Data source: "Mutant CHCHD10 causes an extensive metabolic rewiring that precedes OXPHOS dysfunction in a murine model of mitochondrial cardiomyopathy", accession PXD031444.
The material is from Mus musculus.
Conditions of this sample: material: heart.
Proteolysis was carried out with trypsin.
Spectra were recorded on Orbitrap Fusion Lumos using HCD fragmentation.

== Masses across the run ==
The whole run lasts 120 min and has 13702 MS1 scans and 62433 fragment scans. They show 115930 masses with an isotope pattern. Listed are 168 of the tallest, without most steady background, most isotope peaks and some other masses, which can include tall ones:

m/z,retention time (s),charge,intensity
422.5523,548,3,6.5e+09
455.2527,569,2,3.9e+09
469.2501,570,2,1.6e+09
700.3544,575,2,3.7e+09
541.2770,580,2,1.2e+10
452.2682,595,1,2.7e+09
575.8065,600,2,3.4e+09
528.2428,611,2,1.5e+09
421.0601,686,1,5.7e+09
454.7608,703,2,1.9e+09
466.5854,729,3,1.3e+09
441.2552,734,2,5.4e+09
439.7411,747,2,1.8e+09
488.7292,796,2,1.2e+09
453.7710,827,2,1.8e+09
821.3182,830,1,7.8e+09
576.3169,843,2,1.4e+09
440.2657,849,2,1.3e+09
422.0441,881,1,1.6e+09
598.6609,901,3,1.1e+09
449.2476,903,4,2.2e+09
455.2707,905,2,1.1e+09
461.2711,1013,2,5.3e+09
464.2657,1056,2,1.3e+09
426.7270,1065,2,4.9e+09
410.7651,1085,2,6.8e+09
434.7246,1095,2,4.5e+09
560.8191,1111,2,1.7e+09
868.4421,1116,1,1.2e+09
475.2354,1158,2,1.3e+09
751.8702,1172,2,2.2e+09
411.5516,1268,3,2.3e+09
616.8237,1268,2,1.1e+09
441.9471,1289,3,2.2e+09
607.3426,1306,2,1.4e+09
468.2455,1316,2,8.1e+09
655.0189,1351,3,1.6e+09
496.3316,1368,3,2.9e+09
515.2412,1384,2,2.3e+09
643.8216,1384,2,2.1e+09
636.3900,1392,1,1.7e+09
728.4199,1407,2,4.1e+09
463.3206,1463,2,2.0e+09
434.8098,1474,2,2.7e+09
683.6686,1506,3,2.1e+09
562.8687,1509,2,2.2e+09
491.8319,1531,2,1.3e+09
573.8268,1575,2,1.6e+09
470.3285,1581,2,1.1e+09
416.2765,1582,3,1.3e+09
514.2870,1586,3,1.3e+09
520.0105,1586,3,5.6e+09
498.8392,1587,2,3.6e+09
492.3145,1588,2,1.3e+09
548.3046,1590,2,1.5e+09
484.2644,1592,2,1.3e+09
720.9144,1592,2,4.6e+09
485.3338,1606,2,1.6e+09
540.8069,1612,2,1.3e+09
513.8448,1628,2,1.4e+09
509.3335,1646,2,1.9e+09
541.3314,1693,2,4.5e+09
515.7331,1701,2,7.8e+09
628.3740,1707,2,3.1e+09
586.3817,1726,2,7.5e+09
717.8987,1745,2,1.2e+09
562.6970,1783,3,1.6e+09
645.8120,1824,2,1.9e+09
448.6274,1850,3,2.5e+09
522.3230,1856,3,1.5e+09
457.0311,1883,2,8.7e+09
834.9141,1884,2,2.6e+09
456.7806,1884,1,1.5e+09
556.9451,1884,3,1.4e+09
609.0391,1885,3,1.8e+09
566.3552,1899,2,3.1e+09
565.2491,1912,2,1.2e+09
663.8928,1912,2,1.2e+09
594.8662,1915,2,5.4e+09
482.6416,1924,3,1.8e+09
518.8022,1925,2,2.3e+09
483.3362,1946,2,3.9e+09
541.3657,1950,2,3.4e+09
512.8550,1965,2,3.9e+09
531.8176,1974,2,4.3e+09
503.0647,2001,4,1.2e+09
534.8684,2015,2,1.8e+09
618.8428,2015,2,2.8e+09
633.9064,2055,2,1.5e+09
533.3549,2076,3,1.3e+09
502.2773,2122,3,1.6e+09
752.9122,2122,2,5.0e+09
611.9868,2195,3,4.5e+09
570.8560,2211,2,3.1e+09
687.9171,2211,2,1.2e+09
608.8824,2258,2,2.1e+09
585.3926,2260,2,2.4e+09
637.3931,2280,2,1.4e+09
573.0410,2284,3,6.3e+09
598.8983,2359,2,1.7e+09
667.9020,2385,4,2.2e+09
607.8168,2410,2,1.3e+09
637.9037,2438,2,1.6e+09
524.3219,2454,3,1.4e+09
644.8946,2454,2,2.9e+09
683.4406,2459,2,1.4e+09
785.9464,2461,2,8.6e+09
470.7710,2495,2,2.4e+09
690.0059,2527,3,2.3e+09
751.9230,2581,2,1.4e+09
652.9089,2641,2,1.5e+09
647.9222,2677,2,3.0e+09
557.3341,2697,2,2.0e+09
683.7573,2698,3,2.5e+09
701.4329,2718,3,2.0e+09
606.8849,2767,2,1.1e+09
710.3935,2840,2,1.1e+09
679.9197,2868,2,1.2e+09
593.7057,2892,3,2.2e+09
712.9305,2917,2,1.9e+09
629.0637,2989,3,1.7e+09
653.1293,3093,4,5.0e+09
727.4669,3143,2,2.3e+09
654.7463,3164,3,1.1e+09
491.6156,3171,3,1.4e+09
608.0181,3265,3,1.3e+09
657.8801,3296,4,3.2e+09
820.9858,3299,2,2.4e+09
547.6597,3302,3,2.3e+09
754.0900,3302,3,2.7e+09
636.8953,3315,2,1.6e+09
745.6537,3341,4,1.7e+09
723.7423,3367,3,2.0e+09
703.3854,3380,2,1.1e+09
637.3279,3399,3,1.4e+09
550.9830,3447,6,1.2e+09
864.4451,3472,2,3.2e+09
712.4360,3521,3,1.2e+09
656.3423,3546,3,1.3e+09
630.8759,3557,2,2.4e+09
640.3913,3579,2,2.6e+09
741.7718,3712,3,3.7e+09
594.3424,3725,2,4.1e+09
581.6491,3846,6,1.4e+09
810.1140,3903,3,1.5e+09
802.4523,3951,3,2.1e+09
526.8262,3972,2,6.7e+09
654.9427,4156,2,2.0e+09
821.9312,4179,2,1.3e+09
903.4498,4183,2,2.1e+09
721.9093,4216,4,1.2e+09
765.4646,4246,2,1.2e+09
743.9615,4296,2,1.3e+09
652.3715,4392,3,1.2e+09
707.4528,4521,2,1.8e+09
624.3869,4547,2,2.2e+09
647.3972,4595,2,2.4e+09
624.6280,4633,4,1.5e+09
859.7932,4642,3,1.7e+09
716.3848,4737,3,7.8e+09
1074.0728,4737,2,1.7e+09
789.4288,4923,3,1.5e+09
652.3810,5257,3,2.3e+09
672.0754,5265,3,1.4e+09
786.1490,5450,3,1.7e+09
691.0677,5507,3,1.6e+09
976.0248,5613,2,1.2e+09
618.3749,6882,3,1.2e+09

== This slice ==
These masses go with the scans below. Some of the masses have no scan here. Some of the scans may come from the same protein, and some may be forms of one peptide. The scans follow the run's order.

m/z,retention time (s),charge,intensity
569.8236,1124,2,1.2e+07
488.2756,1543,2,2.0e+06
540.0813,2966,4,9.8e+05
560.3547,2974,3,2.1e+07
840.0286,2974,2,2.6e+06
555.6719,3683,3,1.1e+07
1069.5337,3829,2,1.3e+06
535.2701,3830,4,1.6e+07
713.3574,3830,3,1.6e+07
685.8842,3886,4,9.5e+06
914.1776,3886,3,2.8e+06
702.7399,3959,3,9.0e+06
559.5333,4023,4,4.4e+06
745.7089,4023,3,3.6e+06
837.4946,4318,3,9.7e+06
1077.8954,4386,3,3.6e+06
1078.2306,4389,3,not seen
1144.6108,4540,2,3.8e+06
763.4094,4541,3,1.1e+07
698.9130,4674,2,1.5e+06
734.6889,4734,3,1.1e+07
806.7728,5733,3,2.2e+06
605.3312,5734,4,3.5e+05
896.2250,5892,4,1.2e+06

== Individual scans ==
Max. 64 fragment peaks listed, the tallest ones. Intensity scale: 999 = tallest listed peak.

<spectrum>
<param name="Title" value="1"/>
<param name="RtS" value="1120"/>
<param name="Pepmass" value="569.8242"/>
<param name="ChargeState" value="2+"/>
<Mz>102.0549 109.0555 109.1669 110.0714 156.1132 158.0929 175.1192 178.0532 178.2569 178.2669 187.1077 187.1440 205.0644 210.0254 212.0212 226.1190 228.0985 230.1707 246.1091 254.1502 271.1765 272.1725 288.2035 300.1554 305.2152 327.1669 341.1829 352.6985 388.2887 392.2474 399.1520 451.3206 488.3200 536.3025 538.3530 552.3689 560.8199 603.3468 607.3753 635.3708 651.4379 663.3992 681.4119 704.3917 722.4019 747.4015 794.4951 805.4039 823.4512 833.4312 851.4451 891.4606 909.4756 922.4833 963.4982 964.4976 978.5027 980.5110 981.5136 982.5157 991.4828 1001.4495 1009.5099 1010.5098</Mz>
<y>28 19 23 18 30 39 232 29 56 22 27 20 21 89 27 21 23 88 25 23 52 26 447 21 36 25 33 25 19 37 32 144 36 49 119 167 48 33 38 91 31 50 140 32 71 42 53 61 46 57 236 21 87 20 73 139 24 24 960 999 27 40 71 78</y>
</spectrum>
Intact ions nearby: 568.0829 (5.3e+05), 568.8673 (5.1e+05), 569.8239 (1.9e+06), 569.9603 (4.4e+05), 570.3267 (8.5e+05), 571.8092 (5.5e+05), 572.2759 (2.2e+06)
Putative peptide: [TMTpro]-SSGVSEIR
Probability: 0.99
Other possibilities: n/a
Protein: Heat shock protein beta-1 (Hspb1, P14602)
Ion assignments: {"175.1192": "y1", "288.2035": "y2", "603.3468": "y5", "747.4015": "y7", "392.2474": "b1", "536.3025": "b3", "635.3708": "b4", "722.4019": "b5", "851.4451": "b6", "158.0929": "y1-NH3", "271.1765": "y2-NH3", "704.3917": "b5-H2O", "833.4312": "b6-H2O", "607.3753": "a4", "823.4512": "a6", "560.8199": "parent-H2O^2", "102.0549": "immonium E", "305.2152": "whole tag"}

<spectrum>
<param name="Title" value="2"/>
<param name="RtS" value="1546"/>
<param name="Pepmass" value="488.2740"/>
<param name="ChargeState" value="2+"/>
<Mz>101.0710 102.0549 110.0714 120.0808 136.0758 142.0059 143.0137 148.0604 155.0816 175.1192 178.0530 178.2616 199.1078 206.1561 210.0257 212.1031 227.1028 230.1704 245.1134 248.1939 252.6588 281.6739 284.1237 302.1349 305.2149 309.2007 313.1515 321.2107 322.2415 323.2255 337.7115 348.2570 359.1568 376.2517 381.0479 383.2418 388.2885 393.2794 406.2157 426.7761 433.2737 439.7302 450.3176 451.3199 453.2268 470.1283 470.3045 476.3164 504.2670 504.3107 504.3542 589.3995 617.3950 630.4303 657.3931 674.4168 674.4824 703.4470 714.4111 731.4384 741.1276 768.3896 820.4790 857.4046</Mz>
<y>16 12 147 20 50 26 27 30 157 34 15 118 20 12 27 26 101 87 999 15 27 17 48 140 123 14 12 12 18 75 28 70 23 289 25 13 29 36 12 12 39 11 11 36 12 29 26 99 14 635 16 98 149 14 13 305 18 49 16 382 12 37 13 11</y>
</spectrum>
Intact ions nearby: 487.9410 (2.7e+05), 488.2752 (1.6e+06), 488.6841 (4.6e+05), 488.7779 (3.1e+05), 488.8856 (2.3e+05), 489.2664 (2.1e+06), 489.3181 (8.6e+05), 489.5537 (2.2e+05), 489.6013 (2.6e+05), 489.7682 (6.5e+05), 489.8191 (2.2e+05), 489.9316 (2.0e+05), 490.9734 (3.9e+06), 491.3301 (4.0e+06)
Putative peptide: [TMTpro]-AQIGGPE
Probability: 0.99
Other possibilities: n/a
Protein: Heat shock protein beta-1 (Hspb1, P14602)
Ion assignments: {"148.0604": "y1", "245.1134": "y2", "302.1349": "y3", "359.1568": "y4", "376.2517": "b1", "504.3107": "b2", "617.3950": "b3", "674.4168": "b4", "731.4384": "b5", "227.1028": "y2-H2O", "284.1237": "y3-H2O", "657.3931": "b4-NH3", "714.4111": "b5-NH3", "348.2570": "a1", "476.3164": "a2", "589.3995": "a3", "703.4470": "a5", "155.0816": "internal GP", "212.1031": "internal GGP", "101.0710": "immonium Q", "102.0549": "immonium E", "305.2149": "whole tag"}

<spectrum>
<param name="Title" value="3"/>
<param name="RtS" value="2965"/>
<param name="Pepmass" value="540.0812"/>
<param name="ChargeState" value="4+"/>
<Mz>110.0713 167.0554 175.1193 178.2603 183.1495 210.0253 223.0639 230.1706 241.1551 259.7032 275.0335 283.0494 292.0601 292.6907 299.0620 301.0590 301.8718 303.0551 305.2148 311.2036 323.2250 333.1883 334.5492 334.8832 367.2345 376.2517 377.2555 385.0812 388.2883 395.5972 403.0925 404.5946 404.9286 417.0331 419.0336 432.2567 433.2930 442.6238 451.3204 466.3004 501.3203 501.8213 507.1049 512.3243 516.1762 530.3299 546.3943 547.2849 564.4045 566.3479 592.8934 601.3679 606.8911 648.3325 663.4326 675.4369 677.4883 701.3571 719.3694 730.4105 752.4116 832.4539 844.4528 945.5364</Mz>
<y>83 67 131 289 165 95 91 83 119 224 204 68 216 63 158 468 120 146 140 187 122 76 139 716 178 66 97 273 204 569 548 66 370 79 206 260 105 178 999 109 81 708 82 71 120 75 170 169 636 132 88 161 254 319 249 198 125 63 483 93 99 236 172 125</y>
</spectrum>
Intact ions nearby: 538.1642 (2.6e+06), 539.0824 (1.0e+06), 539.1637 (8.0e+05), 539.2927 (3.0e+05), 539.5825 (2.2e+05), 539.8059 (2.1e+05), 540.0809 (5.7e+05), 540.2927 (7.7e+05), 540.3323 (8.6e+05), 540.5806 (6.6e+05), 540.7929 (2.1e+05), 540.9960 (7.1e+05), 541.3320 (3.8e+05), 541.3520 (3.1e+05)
Putative peptide: [TMTpro]-HGK[TMTpro]APILIATDVASR
Probability: 0.99
Other possibilities: n/a
Protein: Probable ATP-dependent RNA helicase DDX5 (Ddx5, Q61656)
Ion assignments: {"175.1193": "y1", "333.1883": "y3", "432.2567": "y4", "547.2849": "y5", "648.3325": "y6", "719.3694": "y7", "832.4539": "y8", "945.5364": "y9", "466.3004": "b3^2", "311.2036": "b3^3", "501.8213": "b4^2", "334.8832": "b4^3", "367.2345": "b5^3", "606.8911": "b6^2", "404.9286": "b6^3", "663.4326": "b7^2", "442.6238": "b7^3", "701.3571": "y7-H2O", "110.0713": "immonium H", "305.2148": "whole tag"}

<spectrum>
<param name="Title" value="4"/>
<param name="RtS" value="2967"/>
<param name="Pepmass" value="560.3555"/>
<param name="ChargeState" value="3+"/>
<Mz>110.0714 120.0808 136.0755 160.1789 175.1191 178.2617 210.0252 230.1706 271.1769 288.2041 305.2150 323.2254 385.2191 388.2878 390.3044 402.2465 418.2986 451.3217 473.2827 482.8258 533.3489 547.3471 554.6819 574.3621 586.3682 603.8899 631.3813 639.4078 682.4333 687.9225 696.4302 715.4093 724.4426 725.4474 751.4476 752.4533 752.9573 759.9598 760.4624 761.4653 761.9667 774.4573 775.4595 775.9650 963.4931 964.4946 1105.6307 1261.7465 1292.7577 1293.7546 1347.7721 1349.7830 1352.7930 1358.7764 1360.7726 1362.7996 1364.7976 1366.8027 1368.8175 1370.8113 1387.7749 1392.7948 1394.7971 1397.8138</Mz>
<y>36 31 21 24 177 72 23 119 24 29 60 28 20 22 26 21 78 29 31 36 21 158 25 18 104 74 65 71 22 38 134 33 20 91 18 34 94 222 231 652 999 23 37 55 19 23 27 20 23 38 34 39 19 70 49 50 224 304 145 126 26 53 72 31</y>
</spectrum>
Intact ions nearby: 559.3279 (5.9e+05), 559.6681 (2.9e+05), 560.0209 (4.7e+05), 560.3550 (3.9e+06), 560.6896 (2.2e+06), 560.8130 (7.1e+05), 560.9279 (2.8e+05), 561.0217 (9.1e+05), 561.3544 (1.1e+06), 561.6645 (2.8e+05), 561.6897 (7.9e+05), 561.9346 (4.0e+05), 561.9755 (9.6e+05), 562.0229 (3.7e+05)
Putative peptide: [TMTpro]-INK[TMTpro]ELANIR
Probability: 0.99
Other possibilities: n/a
Protein: AP-2 complex subunit alpha-2 (Ap2a2, P17427) (or a close relative)
Ion assignments: {"175.1191": "y1", "288.2041": "y2", "402.2465": "y3", "473.2827": "y4", "586.3682": "y5", "715.4093": "y6", "574.3621": "y7^2", "1261.7465": "y8", "631.3813": "y8^2", "418.2986": "b1", "482.8258": "b3^2", "547.3471": "b4^2", "603.8899": "b5^2", "639.4078": "b6^2", "696.4302": "b7^2", "271.1769": "y2-NH3", "385.2191": "y3-NH3", "687.9225": "b7-NH3^2", "390.3044": "a1", "554.6819": "parent-NH3^3", "305.2150": "whole tag"}

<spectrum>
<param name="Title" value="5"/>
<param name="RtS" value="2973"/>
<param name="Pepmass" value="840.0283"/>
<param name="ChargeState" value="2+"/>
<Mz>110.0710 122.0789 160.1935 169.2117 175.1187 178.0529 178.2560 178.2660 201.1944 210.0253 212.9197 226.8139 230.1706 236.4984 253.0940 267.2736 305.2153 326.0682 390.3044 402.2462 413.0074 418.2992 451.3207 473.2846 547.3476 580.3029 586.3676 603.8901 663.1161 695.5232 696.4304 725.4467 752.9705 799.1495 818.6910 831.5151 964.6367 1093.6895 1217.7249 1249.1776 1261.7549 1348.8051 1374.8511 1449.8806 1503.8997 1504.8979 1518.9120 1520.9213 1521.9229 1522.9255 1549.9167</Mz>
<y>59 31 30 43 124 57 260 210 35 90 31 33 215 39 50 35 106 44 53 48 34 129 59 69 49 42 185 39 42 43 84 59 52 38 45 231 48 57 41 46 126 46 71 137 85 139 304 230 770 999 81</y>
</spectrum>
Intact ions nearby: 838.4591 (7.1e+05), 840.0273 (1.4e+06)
The same neutral mass as scan 4, in a different charge state and at about the same time. Shared peaks include scan 4's b4^2, b5^2, b7^2, y1, y3, y4, y5 and y8.
Putative peptide: [TMTpro]-INK[TMTpro]ELANIR
Probability: 0.99
Other possibilities: n/a
Protein: AP-2 complex subunit alpha-2 (Ap2a2, P17427) (or a close relative)
Ion assignments: {"175.1187": "y1", "402.2462": "y3", "473.2846": "y4", "586.3676": "y5", "1261.7549": "y8", "418.2992": "b1", "964.6367": "b3", "1093.6895": "b4", "547.3476": "b4^2", "603.8901": "b5^2", "696.4304": "b7^2", "752.9705": "b8^2", "390.3044": "a1", "831.5151": "parent-NH3^2", "305.2153": "whole tag"}

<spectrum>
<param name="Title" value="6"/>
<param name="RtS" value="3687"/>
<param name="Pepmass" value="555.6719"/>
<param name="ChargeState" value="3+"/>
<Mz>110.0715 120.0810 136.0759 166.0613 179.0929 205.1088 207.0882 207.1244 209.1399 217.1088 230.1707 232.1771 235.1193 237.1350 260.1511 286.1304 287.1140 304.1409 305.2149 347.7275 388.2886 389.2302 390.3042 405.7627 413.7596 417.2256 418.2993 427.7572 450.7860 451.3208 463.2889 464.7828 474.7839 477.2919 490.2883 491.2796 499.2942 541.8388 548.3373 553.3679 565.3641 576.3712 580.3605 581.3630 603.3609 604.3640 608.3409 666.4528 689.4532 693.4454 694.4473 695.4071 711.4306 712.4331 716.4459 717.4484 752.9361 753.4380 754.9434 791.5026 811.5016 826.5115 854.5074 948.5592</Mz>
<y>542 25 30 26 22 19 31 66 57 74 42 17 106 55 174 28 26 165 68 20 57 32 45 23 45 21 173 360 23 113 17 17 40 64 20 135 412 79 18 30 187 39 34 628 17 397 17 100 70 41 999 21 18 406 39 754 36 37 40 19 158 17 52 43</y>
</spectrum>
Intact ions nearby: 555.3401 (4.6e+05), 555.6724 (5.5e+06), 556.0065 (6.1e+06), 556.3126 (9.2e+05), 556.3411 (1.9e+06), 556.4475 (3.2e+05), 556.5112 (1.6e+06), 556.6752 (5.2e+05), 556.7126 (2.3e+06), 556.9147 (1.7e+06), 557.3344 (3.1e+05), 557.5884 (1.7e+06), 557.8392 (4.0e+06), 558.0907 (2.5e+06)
Putative peptide: [TMTpro]-GELIHVFNK[TMTpro]
Probability: 0.99
Other possibilities: n/a
Protein: Cytosolic 5'-nucleotidase 3A (Nt5c3a, Q9D020)
Ion assignments: {"451.3208": "y1", "565.3641": "y2", "712.4331": "y3", "811.5016": "y4", "948.5592": "y5", "474.7839": "y5^2", "491.2796": "b2", "604.3640": "b3", "717.4484": "b4", "854.5074": "b5", "427.7572": "b5^2", "477.2919": "b6^2", "548.3373": "y2-NH3", "695.4071": "y3-NH3", "463.2889": "a2", "576.3712": "a3", "689.4532": "a4", "826.5115": "a5", "209.1399": "internal HV-CO", "237.1350": "internal HV", "110.0715": "immonium H", "120.0810": "immonium F", "305.2149": "whole tag"}

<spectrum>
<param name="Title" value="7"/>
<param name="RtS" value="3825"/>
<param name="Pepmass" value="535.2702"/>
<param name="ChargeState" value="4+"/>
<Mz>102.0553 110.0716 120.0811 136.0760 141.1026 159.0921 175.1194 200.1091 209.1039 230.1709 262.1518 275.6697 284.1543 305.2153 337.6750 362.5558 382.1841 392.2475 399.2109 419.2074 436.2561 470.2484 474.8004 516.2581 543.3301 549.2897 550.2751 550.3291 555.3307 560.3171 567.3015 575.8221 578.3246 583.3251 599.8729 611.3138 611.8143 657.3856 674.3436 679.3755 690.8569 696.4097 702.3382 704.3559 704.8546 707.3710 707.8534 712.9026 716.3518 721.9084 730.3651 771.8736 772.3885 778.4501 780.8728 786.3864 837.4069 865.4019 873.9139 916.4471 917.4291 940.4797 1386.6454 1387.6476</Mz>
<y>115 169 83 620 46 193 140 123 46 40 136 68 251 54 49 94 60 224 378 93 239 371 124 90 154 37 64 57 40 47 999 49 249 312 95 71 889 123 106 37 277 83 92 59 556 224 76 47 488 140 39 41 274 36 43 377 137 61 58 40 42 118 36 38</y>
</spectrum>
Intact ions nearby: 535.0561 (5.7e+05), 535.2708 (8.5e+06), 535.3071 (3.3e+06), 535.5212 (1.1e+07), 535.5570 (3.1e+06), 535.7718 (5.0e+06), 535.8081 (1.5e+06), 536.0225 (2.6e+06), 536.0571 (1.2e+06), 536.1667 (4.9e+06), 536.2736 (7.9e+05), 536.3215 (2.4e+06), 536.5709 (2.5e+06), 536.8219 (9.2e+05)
Putative peptide: [TMTpro]-SWEPFRDWYPAHSR
Probability: 0.99
Other possibilities: n/a
Protein: Heat shock protein beta-1 (Hspb1, P14602)
Ion assignments: {"175.1194": "y1", "262.1518": "y2", "399.2109": "y3", "200.1091": "y3^2", "470.2484": "y4", "567.3015": "y5", "284.1543": "y5^2", "730.3651": "y6", "916.4471": "y7", "716.3518": "y11^2", "780.8728": "y12^2", "873.9139": "y13^2", "392.2475": "b1", "578.3246": "b2", "707.3710": "b3", "611.8143": "b7^2", "704.8546": "b8^2", "786.3864": "b9^2", "382.1841": "y3-NH3", "549.2897": "y5-H2O", "550.2751": "y5-NH3", "771.8736": "y12-H2O^2", "865.4019": "y13-NH3^2", "560.3171": "b2-H2O", "550.3291": "a2", "679.3755": "a3", "209.1039": "internal AH", "419.2074": "internal FRD", "516.2581": "internal PFRD", "702.3382": "internal PFRDW", "102.0553": "immonium E", "110.0716": "immonium H", "120.0811": "immonium F", "136.0760": "immonium Y", "159.0921": "immonium W", "305.2153": "whole tag"}

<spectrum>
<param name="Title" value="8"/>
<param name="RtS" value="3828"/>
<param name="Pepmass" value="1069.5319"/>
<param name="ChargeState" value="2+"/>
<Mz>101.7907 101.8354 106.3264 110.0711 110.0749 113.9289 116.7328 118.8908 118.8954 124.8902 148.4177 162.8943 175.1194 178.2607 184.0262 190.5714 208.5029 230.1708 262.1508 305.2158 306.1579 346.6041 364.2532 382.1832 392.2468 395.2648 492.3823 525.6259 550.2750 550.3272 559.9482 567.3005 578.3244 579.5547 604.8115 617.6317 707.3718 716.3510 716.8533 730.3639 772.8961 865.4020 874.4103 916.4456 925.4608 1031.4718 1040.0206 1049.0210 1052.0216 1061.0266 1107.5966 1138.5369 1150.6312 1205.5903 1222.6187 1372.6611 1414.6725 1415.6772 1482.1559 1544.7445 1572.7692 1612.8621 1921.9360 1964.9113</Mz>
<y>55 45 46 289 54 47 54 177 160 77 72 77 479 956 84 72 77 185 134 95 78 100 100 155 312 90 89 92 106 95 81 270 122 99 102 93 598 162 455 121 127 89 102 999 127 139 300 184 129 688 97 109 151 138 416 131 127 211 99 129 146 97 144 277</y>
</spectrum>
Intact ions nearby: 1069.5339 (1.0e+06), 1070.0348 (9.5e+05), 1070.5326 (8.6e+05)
Same neutral mass as scan 7, at another charge and at about the same time. The peaks in common include that scan's b2, b3, y1, y2, y5, y6, y7 and y11^2.
Putative peptide: [TMTpro]-SWEPFRDWYPAHSR
Probability: 0.99
Other possibilities: n/a
Protein: Heat shock protein beta-1 (Hspb1, P14602)
Ion assignments: {"175.1194": "y1", "262.1508": "y2", "567.3005": "y5", "730.3639": "y6", "916.4456": "y7", "1031.4718": "y8", "716.3510": "y11^2", "392.2468": "b1", "578.3244": "b2", "707.3718": "b3", "1107.5966": "b6", "1222.6187": "b7", "382.1832": "y3-NH3", "550.2750": "y5-NH3", "1414.6725": "y11-NH3", "865.4020": "y13-NH3^2", "1205.5903": "b7-NH3", "364.2532": "a1", "550.3272": "a2", "1061.0266": "parent-NH3^2", "306.1579": "internal PAH", "110.0711": "immonium H", "305.2158": "whole tag", "1415.6772": "y11-NH3 iso1"}

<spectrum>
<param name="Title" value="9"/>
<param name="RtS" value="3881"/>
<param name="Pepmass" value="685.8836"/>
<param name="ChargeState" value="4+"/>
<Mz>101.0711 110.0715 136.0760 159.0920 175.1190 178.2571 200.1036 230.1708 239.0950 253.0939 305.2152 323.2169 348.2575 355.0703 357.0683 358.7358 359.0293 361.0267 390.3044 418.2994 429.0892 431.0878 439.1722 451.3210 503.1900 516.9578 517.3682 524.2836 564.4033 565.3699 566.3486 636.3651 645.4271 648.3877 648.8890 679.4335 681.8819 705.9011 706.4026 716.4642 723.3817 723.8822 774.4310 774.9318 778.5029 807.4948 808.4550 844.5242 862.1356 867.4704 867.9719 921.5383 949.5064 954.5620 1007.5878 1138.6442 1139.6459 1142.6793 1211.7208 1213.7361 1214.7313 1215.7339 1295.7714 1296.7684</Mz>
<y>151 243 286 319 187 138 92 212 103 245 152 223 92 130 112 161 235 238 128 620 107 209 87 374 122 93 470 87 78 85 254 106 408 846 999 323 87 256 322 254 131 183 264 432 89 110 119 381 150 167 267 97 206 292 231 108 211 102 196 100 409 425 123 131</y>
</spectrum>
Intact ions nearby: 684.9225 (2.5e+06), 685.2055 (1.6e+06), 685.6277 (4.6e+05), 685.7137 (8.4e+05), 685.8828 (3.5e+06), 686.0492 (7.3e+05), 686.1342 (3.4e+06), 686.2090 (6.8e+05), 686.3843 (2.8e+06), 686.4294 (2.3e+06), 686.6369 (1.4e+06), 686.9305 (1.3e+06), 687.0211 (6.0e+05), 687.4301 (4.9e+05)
Putative peptide: [TMTpro]-LVQAQYWHDPIK[TMTpro]ESVYR
Probability: 0.99
Other possibilities: n/a
Protein: Palmitoyl-protein thioesterase 1 (Ppt1, O88531)
Ion assignments: {"175.1190": "y1", "524.2836": "y4", "1295.7714": "y8", "648.3877": "y8^2", "705.9011": "y9^2", "774.4310": "y10^2", "867.4704": "y11^2", "418.2994": "b1", "517.3682": "b2", "645.4271": "b3", "716.4642": "b4", "844.5242": "b5", "1007.5878": "b6", "723.3817": "b9^2", "390.3044": "a1", "439.1722": "internal WHD", "101.0711": "immonium Q", "110.0715": "immonium H", "136.0760": "immonium Y", "159.0920": "immonium W", "305.2152": "whole tag", "648.8890": "y8^2 iso1", "706.4026": "y9^2 iso1", "723.8822": "b9^2 iso1", "774.9318": "y10^2 iso1", "867.9719": "y11^2 iso1", "1296.7684": "y8 iso1"}

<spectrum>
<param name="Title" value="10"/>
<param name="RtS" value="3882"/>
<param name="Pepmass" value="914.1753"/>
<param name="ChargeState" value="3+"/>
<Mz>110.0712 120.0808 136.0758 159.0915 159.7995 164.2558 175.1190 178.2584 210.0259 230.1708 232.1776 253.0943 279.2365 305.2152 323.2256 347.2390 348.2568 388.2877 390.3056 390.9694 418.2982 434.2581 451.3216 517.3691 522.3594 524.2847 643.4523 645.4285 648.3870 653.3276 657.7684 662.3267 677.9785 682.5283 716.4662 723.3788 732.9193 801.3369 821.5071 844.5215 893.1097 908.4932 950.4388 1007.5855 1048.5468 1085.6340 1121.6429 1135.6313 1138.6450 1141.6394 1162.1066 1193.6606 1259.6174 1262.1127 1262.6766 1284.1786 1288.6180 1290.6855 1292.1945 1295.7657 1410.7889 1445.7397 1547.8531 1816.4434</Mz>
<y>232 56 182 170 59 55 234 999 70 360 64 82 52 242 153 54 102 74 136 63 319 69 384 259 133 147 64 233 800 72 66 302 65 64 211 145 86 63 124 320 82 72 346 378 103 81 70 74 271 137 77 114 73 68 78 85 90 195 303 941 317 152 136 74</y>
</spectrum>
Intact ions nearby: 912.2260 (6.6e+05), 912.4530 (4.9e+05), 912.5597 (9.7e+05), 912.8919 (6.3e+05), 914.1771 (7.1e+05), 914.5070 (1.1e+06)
Same neutral mass as scan 9, in a different charge state and at about the same time. Recurring here: that scan's b4, b5, b6, b9^2, y1, y4, y8 and y8^2.
Putative peptide: [TMTpro]-LVQAQYWHDPIK[TMTpro]ESVYR
Probability: 0.99
Other possibilities: n/a
Protein: Palmitoyl-protein thioesterase 1 (Ppt1, O88531)
Ion assignments: {"175.1190": "y1", "524.2847": "y4", "653.3276": "y5", "1085.6340": "y6", "1295.7657": "y8", "648.3870": "y8^2", "1410.7889": "y9", "1547.8531": "y10", "1048.5468": "y14^2", "1162.1066": "y16^2", "418.2982": "b1", "517.3691": "b2", "645.4285": "b3", "716.4662": "b4", "844.5215": "b5", "1007.5855": "b6", "1193.6606": "b7", "1445.7397": "b9", "723.3788": "b9^2", "390.3056": "a1", "908.4932": "parent-NH3^3", "253.0943": "internal HD", "110.0712": "immonium H", "136.0758": "immonium Y", "159.0915": "immonium W", "305.2152": "whole tag"}

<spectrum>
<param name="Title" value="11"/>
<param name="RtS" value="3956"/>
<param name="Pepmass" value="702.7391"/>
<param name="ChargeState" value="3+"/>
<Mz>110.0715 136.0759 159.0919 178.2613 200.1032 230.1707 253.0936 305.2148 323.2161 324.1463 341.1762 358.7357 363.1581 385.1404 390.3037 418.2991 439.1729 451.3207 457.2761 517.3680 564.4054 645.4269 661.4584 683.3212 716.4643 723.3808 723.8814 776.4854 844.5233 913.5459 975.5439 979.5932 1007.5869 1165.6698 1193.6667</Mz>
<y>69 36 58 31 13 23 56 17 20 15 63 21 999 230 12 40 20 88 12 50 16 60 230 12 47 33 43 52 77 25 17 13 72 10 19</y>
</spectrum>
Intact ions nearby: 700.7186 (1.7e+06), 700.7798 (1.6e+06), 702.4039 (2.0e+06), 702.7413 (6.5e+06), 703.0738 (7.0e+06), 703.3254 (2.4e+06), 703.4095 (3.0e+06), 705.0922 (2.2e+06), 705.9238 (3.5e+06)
Compared with scan 10, this peptide measures about 634.31 Da lighter. Shared peaks include scan 10's b1, b2, b3, b4, b5, b6, b7 and b9^2. Shifted by that mass: scan 10's y6 to 451.3207 (y1 here), y8 to 661.4584 (y3 here), y9 to 776.4854 (y4 here), y10 to 913.5459 (y5 here).
Putative peptide: [TMTpro]-LVQAQYWHDPIK[TMTpro]
Probability: 0.99
Other possibilities: n/a
Protein: Palmitoyl-protein thioesterase 1 (Ppt1, O88531)
Ion assignments: {"451.3207": "y1", "564.4054": "y2", "661.4584": "y3", "776.4854": "y4", "913.5459": "y5", "457.2761": "y5^2", "418.2991": "b1", "517.3680": "b2", "645.4269": "b3", "716.4643": "b4", "844.5233": "b5", "1007.5869": "b6", "1193.6667": "b7", "723.3808": "b9^2", "390.3037": "a1", "979.5932": "a6", "1165.6698": "a7", "439.1729": "internal WHD", "110.0715": "immonium H", "136.0759": "immonium Y", "159.0919": "immonium W", "305.2148": "whole tag", "723.8814": "b9^2 iso1"}

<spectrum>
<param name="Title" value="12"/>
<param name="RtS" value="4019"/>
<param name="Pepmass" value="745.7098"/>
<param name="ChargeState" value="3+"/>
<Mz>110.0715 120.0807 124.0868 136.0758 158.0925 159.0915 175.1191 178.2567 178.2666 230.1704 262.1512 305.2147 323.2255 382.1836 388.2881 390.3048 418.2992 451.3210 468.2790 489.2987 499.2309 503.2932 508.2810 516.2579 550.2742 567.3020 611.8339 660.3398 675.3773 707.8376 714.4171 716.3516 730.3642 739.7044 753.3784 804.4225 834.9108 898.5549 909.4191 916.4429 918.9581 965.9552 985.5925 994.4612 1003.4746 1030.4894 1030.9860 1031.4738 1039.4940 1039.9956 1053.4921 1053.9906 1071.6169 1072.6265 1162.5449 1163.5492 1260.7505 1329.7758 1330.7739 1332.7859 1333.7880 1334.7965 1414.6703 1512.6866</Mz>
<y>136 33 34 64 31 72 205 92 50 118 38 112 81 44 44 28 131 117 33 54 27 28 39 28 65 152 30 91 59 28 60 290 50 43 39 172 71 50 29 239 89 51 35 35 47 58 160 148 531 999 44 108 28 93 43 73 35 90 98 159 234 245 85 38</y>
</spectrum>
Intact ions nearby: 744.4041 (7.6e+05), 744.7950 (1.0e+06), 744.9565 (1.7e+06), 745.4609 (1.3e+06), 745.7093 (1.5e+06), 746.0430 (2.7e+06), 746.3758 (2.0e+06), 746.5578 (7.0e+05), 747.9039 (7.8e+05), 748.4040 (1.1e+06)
Relative to scan 7, this peptide measures about 97.06 Da heavier. The peaks in common include that scan's y1, y2, y5, y6, y7 and y11^2. Shifted by that mass, divided by the ion's charge: scan 7's b1 to 489.2987 (b2 here), b2 to 675.3773 (b3 here), b3 to 804.4225 (b4 here), b7^2 to 660.3398 (b8^2 here), b8^2 to 753.3784 (b9^2 here).
Putative peptide: [TMTpro]-PSWEPFRDWYPAHSR
Probability: 0.99
Other possibilities: n/a
Protein: Heat shock protein beta-1 (Hspb1, P14602)
Ion assignments: {"175.1191": "y1", "262.1512": "y2", "567.3020": "y5", "730.3642": "y6", "916.4429": "y7", "1031.4738": "y8", "716.3516": "y11^2", "489.2987": "b2", "675.3773": "b3", "804.4225": "b4", "660.3398": "b8^2", "753.3784": "b9^2", "834.9108": "b10^2", "918.9581": "b12^2", "158.0925": "y1-NH3", "382.1836": "y3-NH3", "550.2742": "y5-NH3", "1414.6703": "y11-NH3", "707.8376": "y11-NH3^2", "739.7044": "parent-H2O^3", "516.2579": "internal PFRD", "110.0715": "immonium H", "120.0807": "immonium F", "136.0758": "immonium Y", "159.0915": "immonium W", "305.2147": "whole tag"}

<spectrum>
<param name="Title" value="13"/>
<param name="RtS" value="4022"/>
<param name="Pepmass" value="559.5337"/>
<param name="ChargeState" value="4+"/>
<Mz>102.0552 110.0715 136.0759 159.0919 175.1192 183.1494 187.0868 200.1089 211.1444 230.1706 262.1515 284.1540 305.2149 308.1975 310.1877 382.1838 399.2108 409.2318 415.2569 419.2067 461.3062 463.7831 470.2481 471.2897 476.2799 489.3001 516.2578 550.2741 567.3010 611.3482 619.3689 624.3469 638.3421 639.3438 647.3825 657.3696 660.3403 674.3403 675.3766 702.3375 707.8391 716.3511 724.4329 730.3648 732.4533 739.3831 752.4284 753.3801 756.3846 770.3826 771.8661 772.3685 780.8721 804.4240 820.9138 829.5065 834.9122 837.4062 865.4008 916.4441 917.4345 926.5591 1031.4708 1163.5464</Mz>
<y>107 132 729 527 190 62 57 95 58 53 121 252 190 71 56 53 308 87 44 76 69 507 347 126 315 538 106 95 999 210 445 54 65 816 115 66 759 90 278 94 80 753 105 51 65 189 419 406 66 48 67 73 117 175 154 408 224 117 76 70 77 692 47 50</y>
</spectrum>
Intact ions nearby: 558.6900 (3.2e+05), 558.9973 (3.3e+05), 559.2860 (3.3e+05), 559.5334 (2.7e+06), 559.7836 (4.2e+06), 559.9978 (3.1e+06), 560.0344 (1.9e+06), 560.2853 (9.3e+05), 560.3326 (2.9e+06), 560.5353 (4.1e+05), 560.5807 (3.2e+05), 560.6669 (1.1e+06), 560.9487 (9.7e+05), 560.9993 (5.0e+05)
The same neutral mass as scan 12, at another charge and at about the same time. Recurring here: that scan's b10^2, y1, y2, y5, y6, y7, y8 and y11^2.
Putative peptide: [TMTpro]-PSWEPFRDWYPAHSR
Probability: 0.99
Other possibilities: n/a
Protein: Heat shock protein beta-1 (Hspb1, P14602)
Ion assignments: {"175.1192": "y1", "262.1515": "y2", "399.2108": "y3", "200.1089": "y3^2", "470.2481": "y4", "567.3010": "y5", "284.1540": "y5^2", "730.3648": "y6", "916.4441": "y7", "1031.4708": "y8", "716.3511": "y11^2", "780.8721": "y12^2", "917.4345": "y14^2", "489.3001": "b2", "675.3766": "b3", "804.4240": "b4", "660.3403": "b8^2", "753.3801": "b9^2", "834.9122": "b10^2", "382.1838": "y3-NH3", "550.2741": "y5-NH3", "707.8391": "y11-NH3^2", "771.8661": "y12-H2O^2", "865.4008": "y13-NH3^2", "471.2897": "b2-H2O", "657.3696": "b3-H2O", "461.3062": "a2", "647.3825": "a3", "419.2067": "internal FRD", "516.2578": "internal PFRD", "702.3375": "internal PFRDW", "102.0552": "immonium E", "110.0715": "immonium H", "136.0759": "immonium Y", "159.0919": "immonium W", "305.2149": "whole tag", "772.3685": "y12-H2O^2 iso1"}

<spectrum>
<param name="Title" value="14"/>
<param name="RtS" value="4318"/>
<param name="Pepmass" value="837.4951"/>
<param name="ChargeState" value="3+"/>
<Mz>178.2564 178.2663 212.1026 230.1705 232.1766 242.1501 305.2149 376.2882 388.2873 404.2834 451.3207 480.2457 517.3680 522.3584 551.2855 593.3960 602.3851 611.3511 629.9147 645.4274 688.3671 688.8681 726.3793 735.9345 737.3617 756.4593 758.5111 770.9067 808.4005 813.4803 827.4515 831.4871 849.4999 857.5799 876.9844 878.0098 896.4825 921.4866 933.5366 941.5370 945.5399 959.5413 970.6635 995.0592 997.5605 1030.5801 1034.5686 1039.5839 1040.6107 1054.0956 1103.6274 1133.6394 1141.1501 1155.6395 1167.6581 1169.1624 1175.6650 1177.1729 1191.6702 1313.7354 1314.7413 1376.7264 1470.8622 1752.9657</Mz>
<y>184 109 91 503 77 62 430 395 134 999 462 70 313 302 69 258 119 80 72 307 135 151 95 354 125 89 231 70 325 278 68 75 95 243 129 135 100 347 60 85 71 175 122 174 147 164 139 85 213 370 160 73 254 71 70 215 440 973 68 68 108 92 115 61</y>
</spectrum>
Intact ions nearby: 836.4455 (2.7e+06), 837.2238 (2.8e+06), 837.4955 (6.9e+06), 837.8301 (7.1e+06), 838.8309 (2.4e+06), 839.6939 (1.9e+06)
Putative peptide: [TMTpro]-VIQIVINRDDVQGYAAK[TMTpro]
Probability: 0.99
Other possibilities: n/a
Protein: AP-2 complex subunit alpha-2 (Ap2a2, P17427)
Ion assignments: {"451.3207": "y1", "522.3584": "y2", "593.3960": "y3", "756.4593": "y4", "813.4803": "y5", "941.5370": "y6", "1040.6107": "y7", "1155.6395": "y8", "770.9067": "y11^2", "827.4515": "y12^2", "1752.9657": "y13", "876.9844": "y13^2", "997.5605": "y15^2", "1054.0956": "y16^2", "404.2834": "b1", "517.3680": "b2", "645.4274": "b3", "758.5111": "b4", "857.5799": "b5", "970.6635": "b6", "1470.8622": "b10", "735.9345": "b10^2", "849.4999": "b12^2", "878.0098": "b13^2", "959.5413": "b14^2", "995.0592": "b15^2", "1030.5801": "b16^2", "376.2882": "a1", "831.4871": "parent-H2O^3", "242.1501": "internal IQ", "305.2149": "whole tag"}

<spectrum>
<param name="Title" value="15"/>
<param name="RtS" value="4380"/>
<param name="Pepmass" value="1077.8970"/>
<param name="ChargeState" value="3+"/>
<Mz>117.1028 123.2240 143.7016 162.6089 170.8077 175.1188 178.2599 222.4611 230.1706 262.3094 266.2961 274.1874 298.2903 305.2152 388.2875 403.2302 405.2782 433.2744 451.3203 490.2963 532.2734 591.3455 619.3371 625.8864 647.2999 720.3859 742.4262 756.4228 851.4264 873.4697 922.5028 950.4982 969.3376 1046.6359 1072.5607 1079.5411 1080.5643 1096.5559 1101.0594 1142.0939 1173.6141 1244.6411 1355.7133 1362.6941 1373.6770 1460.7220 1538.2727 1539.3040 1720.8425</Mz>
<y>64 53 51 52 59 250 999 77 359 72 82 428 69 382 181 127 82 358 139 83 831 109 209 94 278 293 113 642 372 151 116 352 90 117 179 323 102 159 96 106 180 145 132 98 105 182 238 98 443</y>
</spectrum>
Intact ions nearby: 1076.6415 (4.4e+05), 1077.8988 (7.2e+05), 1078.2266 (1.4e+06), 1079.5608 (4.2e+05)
Putative peptide: [TMTpro]-QGETMVEK[TMTpro]PYSEATAQLIDEEVR
Probability: 0.99
Other possibilities: n/a
Protein: Mitochondrial inner membrane m-AAA protease component AFG3L1 (Afg3l1, Q920A7)
Ion assignments: {"175.1188": "y1", "274.1874": "y2", "403.2302": "y3", "532.2734": "y4", "647.2999": "y5", "873.4697": "y7", "1072.5607": "y9", "1173.6141": "y10", "1244.6411": "y11", "1460.7220": "y13", "1720.8425": "y15", "433.2744": "b1", "490.2963": "b2", "619.3371": "b3", "720.3859": "b4", "851.4264": "b5", "950.4982": "b6", "1079.5411": "b7", "756.4228": "b8^2", "1080.5643": "b14^2", "1362.6941": "y21-H2O^2", "405.2782": "a1", "591.3455": "a3", "922.5028": "a6", "305.2152": "whole tag"}

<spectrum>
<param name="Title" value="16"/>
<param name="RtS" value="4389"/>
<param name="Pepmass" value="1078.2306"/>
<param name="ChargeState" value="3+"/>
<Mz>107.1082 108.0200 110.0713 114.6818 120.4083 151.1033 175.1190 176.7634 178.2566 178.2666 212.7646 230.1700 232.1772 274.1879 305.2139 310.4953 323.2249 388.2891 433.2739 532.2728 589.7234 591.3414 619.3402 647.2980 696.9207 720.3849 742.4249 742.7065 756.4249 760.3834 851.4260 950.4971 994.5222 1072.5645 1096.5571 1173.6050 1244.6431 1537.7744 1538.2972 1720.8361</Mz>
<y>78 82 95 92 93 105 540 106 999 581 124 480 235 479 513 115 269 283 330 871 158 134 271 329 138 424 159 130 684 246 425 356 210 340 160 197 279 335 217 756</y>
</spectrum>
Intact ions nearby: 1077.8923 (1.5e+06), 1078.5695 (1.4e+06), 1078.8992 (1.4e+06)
Putative peptide: [TMTpro]-QGETMVEK[TMTpro]PYSEATAQLIDEEVR as its M+1 isotope
Probability: 0.99
Other possibilities: n/a
Protein: Mitochondrial inner membrane m-AAA protease component AFG3L1 (Afg3l1, Q920A7)
Ion assignments: {"175.1190": "y1", "274.1879": "y2", "532.2728": "y4", "647.2980": "y5", "760.3834": "y6", "1072.5645": "y9", "1173.6050": "y10", "1244.6431": "y11", "1720.8361": "y15", "433.2739": "b1", "619.3402": "b3", "720.3849": "b4", "851.4260": "b5", "950.4971": "b6", "756.4249": "b8^2", "994.5222": "b12^2", "591.3414": "a3", "305.2139": "whole tag"}

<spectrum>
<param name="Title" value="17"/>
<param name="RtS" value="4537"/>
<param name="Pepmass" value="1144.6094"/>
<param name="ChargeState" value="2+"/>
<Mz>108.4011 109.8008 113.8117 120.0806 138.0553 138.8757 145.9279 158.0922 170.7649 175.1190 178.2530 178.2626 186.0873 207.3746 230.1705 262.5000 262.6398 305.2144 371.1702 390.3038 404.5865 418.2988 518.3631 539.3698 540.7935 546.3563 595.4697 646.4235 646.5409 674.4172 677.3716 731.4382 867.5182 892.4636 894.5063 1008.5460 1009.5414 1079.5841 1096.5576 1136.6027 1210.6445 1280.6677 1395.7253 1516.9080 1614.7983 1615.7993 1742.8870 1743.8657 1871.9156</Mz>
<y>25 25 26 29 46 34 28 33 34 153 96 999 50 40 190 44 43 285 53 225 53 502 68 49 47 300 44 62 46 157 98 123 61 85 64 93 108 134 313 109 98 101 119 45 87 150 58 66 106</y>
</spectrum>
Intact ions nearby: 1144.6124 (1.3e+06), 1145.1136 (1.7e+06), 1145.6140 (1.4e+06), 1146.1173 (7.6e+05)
Putative peptide: [TMTpro]-LQQGYNAIGFSQGGQFLR
Probability: 0.99
Other possibilities: n/a
Protein: Palmitoyl-protein thioesterase 1 (Ppt1, O88531)
Ion assignments: {"175.1190": "y1", "677.3716": "y6", "892.4636": "y8", "1096.5576": "y10", "1280.6677": "y12", "1614.7983": "y15", "1742.8870": "y16", "418.2988": "b1", "546.3563": "b2", "674.4172": "b3", "731.4382": "b4", "894.5063": "b5", "1008.5460": "b6", "1079.5841": "b7", "158.0922": "y1-NH3", "390.3038": "a1", "518.3631": "a2", "646.4235": "a3", "186.0873": "internal QG", "371.1702": "internal QGGQ", "120.0806": "immonium F", "305.2144": "whole tag", "1009.5414": "b6 iso1", "1615.7993": "y15 iso1"}

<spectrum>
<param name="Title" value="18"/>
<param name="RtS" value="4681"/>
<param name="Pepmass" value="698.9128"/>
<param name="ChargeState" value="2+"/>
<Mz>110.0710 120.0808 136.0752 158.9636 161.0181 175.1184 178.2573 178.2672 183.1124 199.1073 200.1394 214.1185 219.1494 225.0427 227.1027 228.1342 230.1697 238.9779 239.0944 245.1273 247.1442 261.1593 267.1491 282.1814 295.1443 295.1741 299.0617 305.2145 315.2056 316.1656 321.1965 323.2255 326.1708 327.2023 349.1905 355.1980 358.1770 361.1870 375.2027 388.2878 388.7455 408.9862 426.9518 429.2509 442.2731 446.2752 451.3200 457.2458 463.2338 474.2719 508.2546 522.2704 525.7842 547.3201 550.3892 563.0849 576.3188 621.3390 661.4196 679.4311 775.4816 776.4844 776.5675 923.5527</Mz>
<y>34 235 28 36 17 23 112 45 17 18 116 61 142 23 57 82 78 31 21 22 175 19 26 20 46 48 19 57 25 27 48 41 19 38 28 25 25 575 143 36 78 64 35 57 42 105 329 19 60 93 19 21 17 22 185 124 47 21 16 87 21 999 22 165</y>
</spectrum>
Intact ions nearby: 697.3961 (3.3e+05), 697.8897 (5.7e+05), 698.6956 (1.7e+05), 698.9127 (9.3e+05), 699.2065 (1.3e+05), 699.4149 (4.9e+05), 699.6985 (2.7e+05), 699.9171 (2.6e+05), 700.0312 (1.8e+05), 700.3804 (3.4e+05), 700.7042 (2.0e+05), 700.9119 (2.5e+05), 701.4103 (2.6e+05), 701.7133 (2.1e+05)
Putative peptide: FVNLFPEVK[TMTpro]
Probability: 0.99
Other possibilities: n/a
Protein: AP-2 complex subunit alpha-2 (Ap2a2, P17427)
Ion assignments: {"451.3200": "y1", "550.3892": "y2", "679.4311": "y3", "776.4844": "y4", "388.7455": "y4^2", "923.5527": "y5", "247.1442": "b2", "361.1870": "b3", "474.2719": "b4", "621.3390": "b5", "661.4196": "y3-H2O", "457.2458": "b4-NH3", "219.1494": "a2", "446.2752": "a4", "199.1073": "internal PE-CO", "200.1394": "internal NL-CO", "214.1185": "internal VN", "227.1027": "internal PE", "228.1342": "internal NL", "245.1273": "internal FP", "261.1593": "internal LF", "326.1708": "internal PEV", "327.2023": "internal VNL", "375.2027": "internal NLF", "120.0808": "immonium F", "305.2145": "whole tag"}

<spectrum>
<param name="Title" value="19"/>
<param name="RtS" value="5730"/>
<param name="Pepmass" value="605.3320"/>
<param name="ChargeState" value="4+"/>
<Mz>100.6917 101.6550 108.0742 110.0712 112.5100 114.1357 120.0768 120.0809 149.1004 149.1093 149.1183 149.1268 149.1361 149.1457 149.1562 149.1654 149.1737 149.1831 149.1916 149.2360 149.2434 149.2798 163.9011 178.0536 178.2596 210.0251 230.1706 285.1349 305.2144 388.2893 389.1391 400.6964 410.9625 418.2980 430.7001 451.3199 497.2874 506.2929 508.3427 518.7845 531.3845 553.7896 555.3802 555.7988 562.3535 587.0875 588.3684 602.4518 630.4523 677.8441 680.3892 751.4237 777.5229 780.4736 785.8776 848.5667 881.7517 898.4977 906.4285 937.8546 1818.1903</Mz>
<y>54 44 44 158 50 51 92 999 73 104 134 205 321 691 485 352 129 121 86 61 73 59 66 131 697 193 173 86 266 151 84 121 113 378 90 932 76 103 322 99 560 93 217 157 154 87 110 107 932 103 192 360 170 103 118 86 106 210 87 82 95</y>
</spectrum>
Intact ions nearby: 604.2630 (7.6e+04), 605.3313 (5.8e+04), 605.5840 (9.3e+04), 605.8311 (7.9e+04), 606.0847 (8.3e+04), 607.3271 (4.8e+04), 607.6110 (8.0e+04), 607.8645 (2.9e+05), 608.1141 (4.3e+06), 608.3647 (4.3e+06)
Putative peptide: [TMTpro]-LLVFATDDGFHFAGDGK[TMTpro]
Probability: 0.99
Other possibilities: n/a
Protein: Integrin beta-2 (Itgb2, P11835)
Ion assignments: {"451.3199": "y1", "508.3427": "y2", "680.3892": "y4", "751.4237": "y5", "898.4977": "y6", "677.8441": "y10^2", "785.8776": "y12^2", "418.2980": "b1", "531.3845": "b2", "630.4523": "b3", "777.5229": "b4", "848.5667": "b5", "602.4518": "a3", "285.1349": "internal FH", "110.0712": "immonium H", "120.0809": "immonium F", "305.2144": "whole tag"}

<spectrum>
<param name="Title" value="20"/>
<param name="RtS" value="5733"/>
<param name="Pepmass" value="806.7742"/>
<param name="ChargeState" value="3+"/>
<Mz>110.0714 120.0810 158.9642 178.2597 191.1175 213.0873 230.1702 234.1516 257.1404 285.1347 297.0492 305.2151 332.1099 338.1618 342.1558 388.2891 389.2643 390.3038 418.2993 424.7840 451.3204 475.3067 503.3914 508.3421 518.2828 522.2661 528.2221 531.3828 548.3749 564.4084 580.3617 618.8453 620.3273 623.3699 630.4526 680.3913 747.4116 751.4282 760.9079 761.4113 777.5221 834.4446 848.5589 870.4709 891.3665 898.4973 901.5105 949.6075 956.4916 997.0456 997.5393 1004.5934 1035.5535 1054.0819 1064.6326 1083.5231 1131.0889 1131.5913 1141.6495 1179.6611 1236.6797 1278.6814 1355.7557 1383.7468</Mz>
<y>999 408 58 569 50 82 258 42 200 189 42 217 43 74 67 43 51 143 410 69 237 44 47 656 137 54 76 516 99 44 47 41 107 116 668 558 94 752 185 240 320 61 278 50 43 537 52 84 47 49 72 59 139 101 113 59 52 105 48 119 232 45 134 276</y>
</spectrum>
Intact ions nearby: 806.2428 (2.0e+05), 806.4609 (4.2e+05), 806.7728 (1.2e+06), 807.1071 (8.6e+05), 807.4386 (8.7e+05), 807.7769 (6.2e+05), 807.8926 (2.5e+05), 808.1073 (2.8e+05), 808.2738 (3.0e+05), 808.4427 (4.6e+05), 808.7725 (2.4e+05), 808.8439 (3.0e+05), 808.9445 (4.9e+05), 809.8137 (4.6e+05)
The same neutral mass as scan 19, at another charge and at about the same time. The peaks in common include that scan's b3, b4, b5, y1, y2, y4, y5 and y6.
Putative peptide: [TMTpro]-LLVFATDDGFHFAGDGK[TMTpro]
Probability: 0.99
Other possibilities: n/a
Protein: Integrin beta-2 (Itgb2, P11835)
Ion assignments: {"451.3204": "y1", "508.3421": "y2", "623.3699": "y3", "680.3913": "y4", "751.4282": "y5", "898.4973": "y6", "1035.5535": "y7", "518.2828": "y7^2", "620.3273": "y9^2", "418.2993": "b1", "531.3828": "b2", "630.4526": "b3", "777.5221": "b4", "848.5589": "b5", "949.6075": "b6", "1064.6326": "b7", "1179.6611": "b8", "1236.6797": "b9", "1383.7468": "b10", "760.9079": "b11^2", "834.4446": "b12^2", "390.3038": "a1", "503.3914": "a2", "1355.7557": "a10", "257.1404": "internal FH-CO", "285.1347": "internal FH", "332.1099": "internal TDD", "342.1558": "internal GFH", "110.0714": "immonium H", "120.0810": "immonium F", "305.2151": "whole tag", "761.4113": "b11^2 iso1"}

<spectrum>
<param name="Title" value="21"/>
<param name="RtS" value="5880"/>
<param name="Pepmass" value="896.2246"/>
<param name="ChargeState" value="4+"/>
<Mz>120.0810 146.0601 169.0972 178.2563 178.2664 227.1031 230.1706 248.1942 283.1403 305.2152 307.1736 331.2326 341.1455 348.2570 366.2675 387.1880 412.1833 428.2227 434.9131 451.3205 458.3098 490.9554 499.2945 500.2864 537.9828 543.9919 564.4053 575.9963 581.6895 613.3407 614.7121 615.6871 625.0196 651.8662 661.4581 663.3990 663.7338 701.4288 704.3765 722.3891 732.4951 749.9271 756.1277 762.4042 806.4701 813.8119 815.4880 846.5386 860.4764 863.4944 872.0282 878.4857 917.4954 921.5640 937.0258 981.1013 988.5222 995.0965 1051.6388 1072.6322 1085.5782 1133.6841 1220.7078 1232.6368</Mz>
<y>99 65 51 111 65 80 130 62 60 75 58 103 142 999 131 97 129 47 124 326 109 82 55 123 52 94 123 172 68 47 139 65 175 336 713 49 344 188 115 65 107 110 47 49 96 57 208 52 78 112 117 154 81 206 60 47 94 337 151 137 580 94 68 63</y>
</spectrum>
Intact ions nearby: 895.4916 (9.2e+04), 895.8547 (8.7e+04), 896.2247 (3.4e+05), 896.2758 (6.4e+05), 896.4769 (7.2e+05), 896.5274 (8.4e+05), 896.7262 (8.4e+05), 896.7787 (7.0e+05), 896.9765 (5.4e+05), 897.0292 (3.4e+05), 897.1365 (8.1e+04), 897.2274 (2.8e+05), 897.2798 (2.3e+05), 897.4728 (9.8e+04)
Putative peptide: [TMTpro]-GHNC[Carbamidomethyl]PK[TMTpro]PVLNFYEANFPANVMDVIAR
Probability: 0.99
Other possibilities: n/a
Protein: Probable ATP-dependent RNA helicase DDX5 (Ddx5, Q61656)
Ion assignments: {"458.3098": "y4", "704.3765": "y6", "917.4954": "y8", "988.5222": "y9", "1085.5782": "y10", "1232.6368": "y11", "499.2945": "b2", "613.3407": "b3", "307.1736": "b3^2", "387.1880": "b4^2", "651.8662": "b6^2", "434.9131": "b6^3", "749.9271": "b8^2", "500.2864": "b8^3", "806.4701": "b9^2", "537.9828": "b9^3", "863.4944": "b10^2", "575.9963": "b10^3", "937.0258": "b11^2", "625.0196": "b11^3", "722.3891": "b13^3", "283.1403": "internal PAN", "120.0810": "immonium F", "305.2152": "whole tag"}

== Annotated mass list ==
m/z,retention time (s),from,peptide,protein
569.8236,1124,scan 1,[TMTpro]-SSGVSEIR,Hspb1
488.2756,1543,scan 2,[TMTpro]-AQIGGPE,Hspb1
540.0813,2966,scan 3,[TMTpro]-HGK[TMTpro]APILIATDVASR,Ddx5
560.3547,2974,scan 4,[TMTpro]-INK[TMTpro]ELANIR,Ap2a2 (or a close relative)
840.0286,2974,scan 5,[TMTpro]-INK[TMTpro]ELANIR,Ap2a2 (or a close relative)
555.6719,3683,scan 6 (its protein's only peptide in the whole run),[TMTpro]-GELIHVFNK[TMTpro],Nt5c3a (rests on one peptide)
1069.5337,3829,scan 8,[TMTpro]-SWEPFRDWYPAHSR,Hspb1
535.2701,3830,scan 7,[TMTpro]-SWEPFRDWYPAHSR,Hspb1
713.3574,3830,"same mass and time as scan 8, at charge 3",[TMTpro]-SWEPFRDWYPAHSR,Hspb1
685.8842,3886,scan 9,[TMTpro]-LVQAQYWHDPIK[TMTpro]ESVYR,Ppt1
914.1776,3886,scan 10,[TMTpro]-LVQAQYWHDPIK[TMTpro]ESVYR,Ppt1
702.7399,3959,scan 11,[TMTpro]-LVQAQYWHDPIK[TMTpro],Ppt1
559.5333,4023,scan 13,[TMTpro]-PSWEPFRDWYPAHSR,Hspb1
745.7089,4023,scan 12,[TMTpro]-PSWEPFRDWYPAHSR,Hspb1
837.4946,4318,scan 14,[TMTpro]-VIQIVINRDDVQGYAAK[TMTpro],Ap2a2
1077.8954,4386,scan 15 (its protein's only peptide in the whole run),[TMTpro]-QGETMVEK[TMTpro]PYSEATAQLIDEEVR,Afg3l1 (rests on one peptide)
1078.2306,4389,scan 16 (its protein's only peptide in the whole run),[TMTpro]-QGETMVEK[TMTpro]PYSEATAQLIDEEVR as its M+1 isotope,Afg3l1 (rests on one peptide)
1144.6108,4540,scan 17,[TMTpro]-LQQGYNAIGFSQGGQFLR,Ppt1
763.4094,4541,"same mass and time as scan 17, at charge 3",[TMTpro]-LQQGYNAIGFSQGGQFLR,Ppt1
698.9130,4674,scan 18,FVNLFPEVK[TMTpro],Ap2a2
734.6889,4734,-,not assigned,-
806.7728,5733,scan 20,[TMTpro]-LLVFATDDGFHFAGDGK[TMTpro],Itgb2
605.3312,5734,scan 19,[TMTpro]-LLVFATDDGFHFAGDGK[TMTpro],Itgb2
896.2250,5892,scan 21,[TMTpro]-GHNC[Carbamidomethyl]PK[TMTpro]PVLNFYEANFPANVMDVIAR,Ddx5

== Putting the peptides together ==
- Scans 1, 2, 7, 8, 12 and 13: 4 peptides of Heat shock protein beta-1 (Hspb1, P14602). These scans cover residues 14-28, 86-93 and 193-199 of its 209 residues.
- Scans 3 and 21: 2 peptides of Probable ATP-dependent RNA helicase DDX5 (Ddx5, Q61656). These scans cover residues 86-111 and 389-403 of its 614 residues.
- Scans 4, 5, 14 and 18: 3 peptides of AP-2 complex subunit alpha-2 (Ap2a2, P17427). These scans cover residues 33-41, 464-480 and 547-555 of its 938 residues. 1 of the peptides could also come from a close relative.
- Scans 9, 10, 11 and 17: 3 peptides of Palmitoyl-protein thioesterase 1 (Ppt1, O88531). These scans cover residues 105-122 and 180-196 of its 306 residues.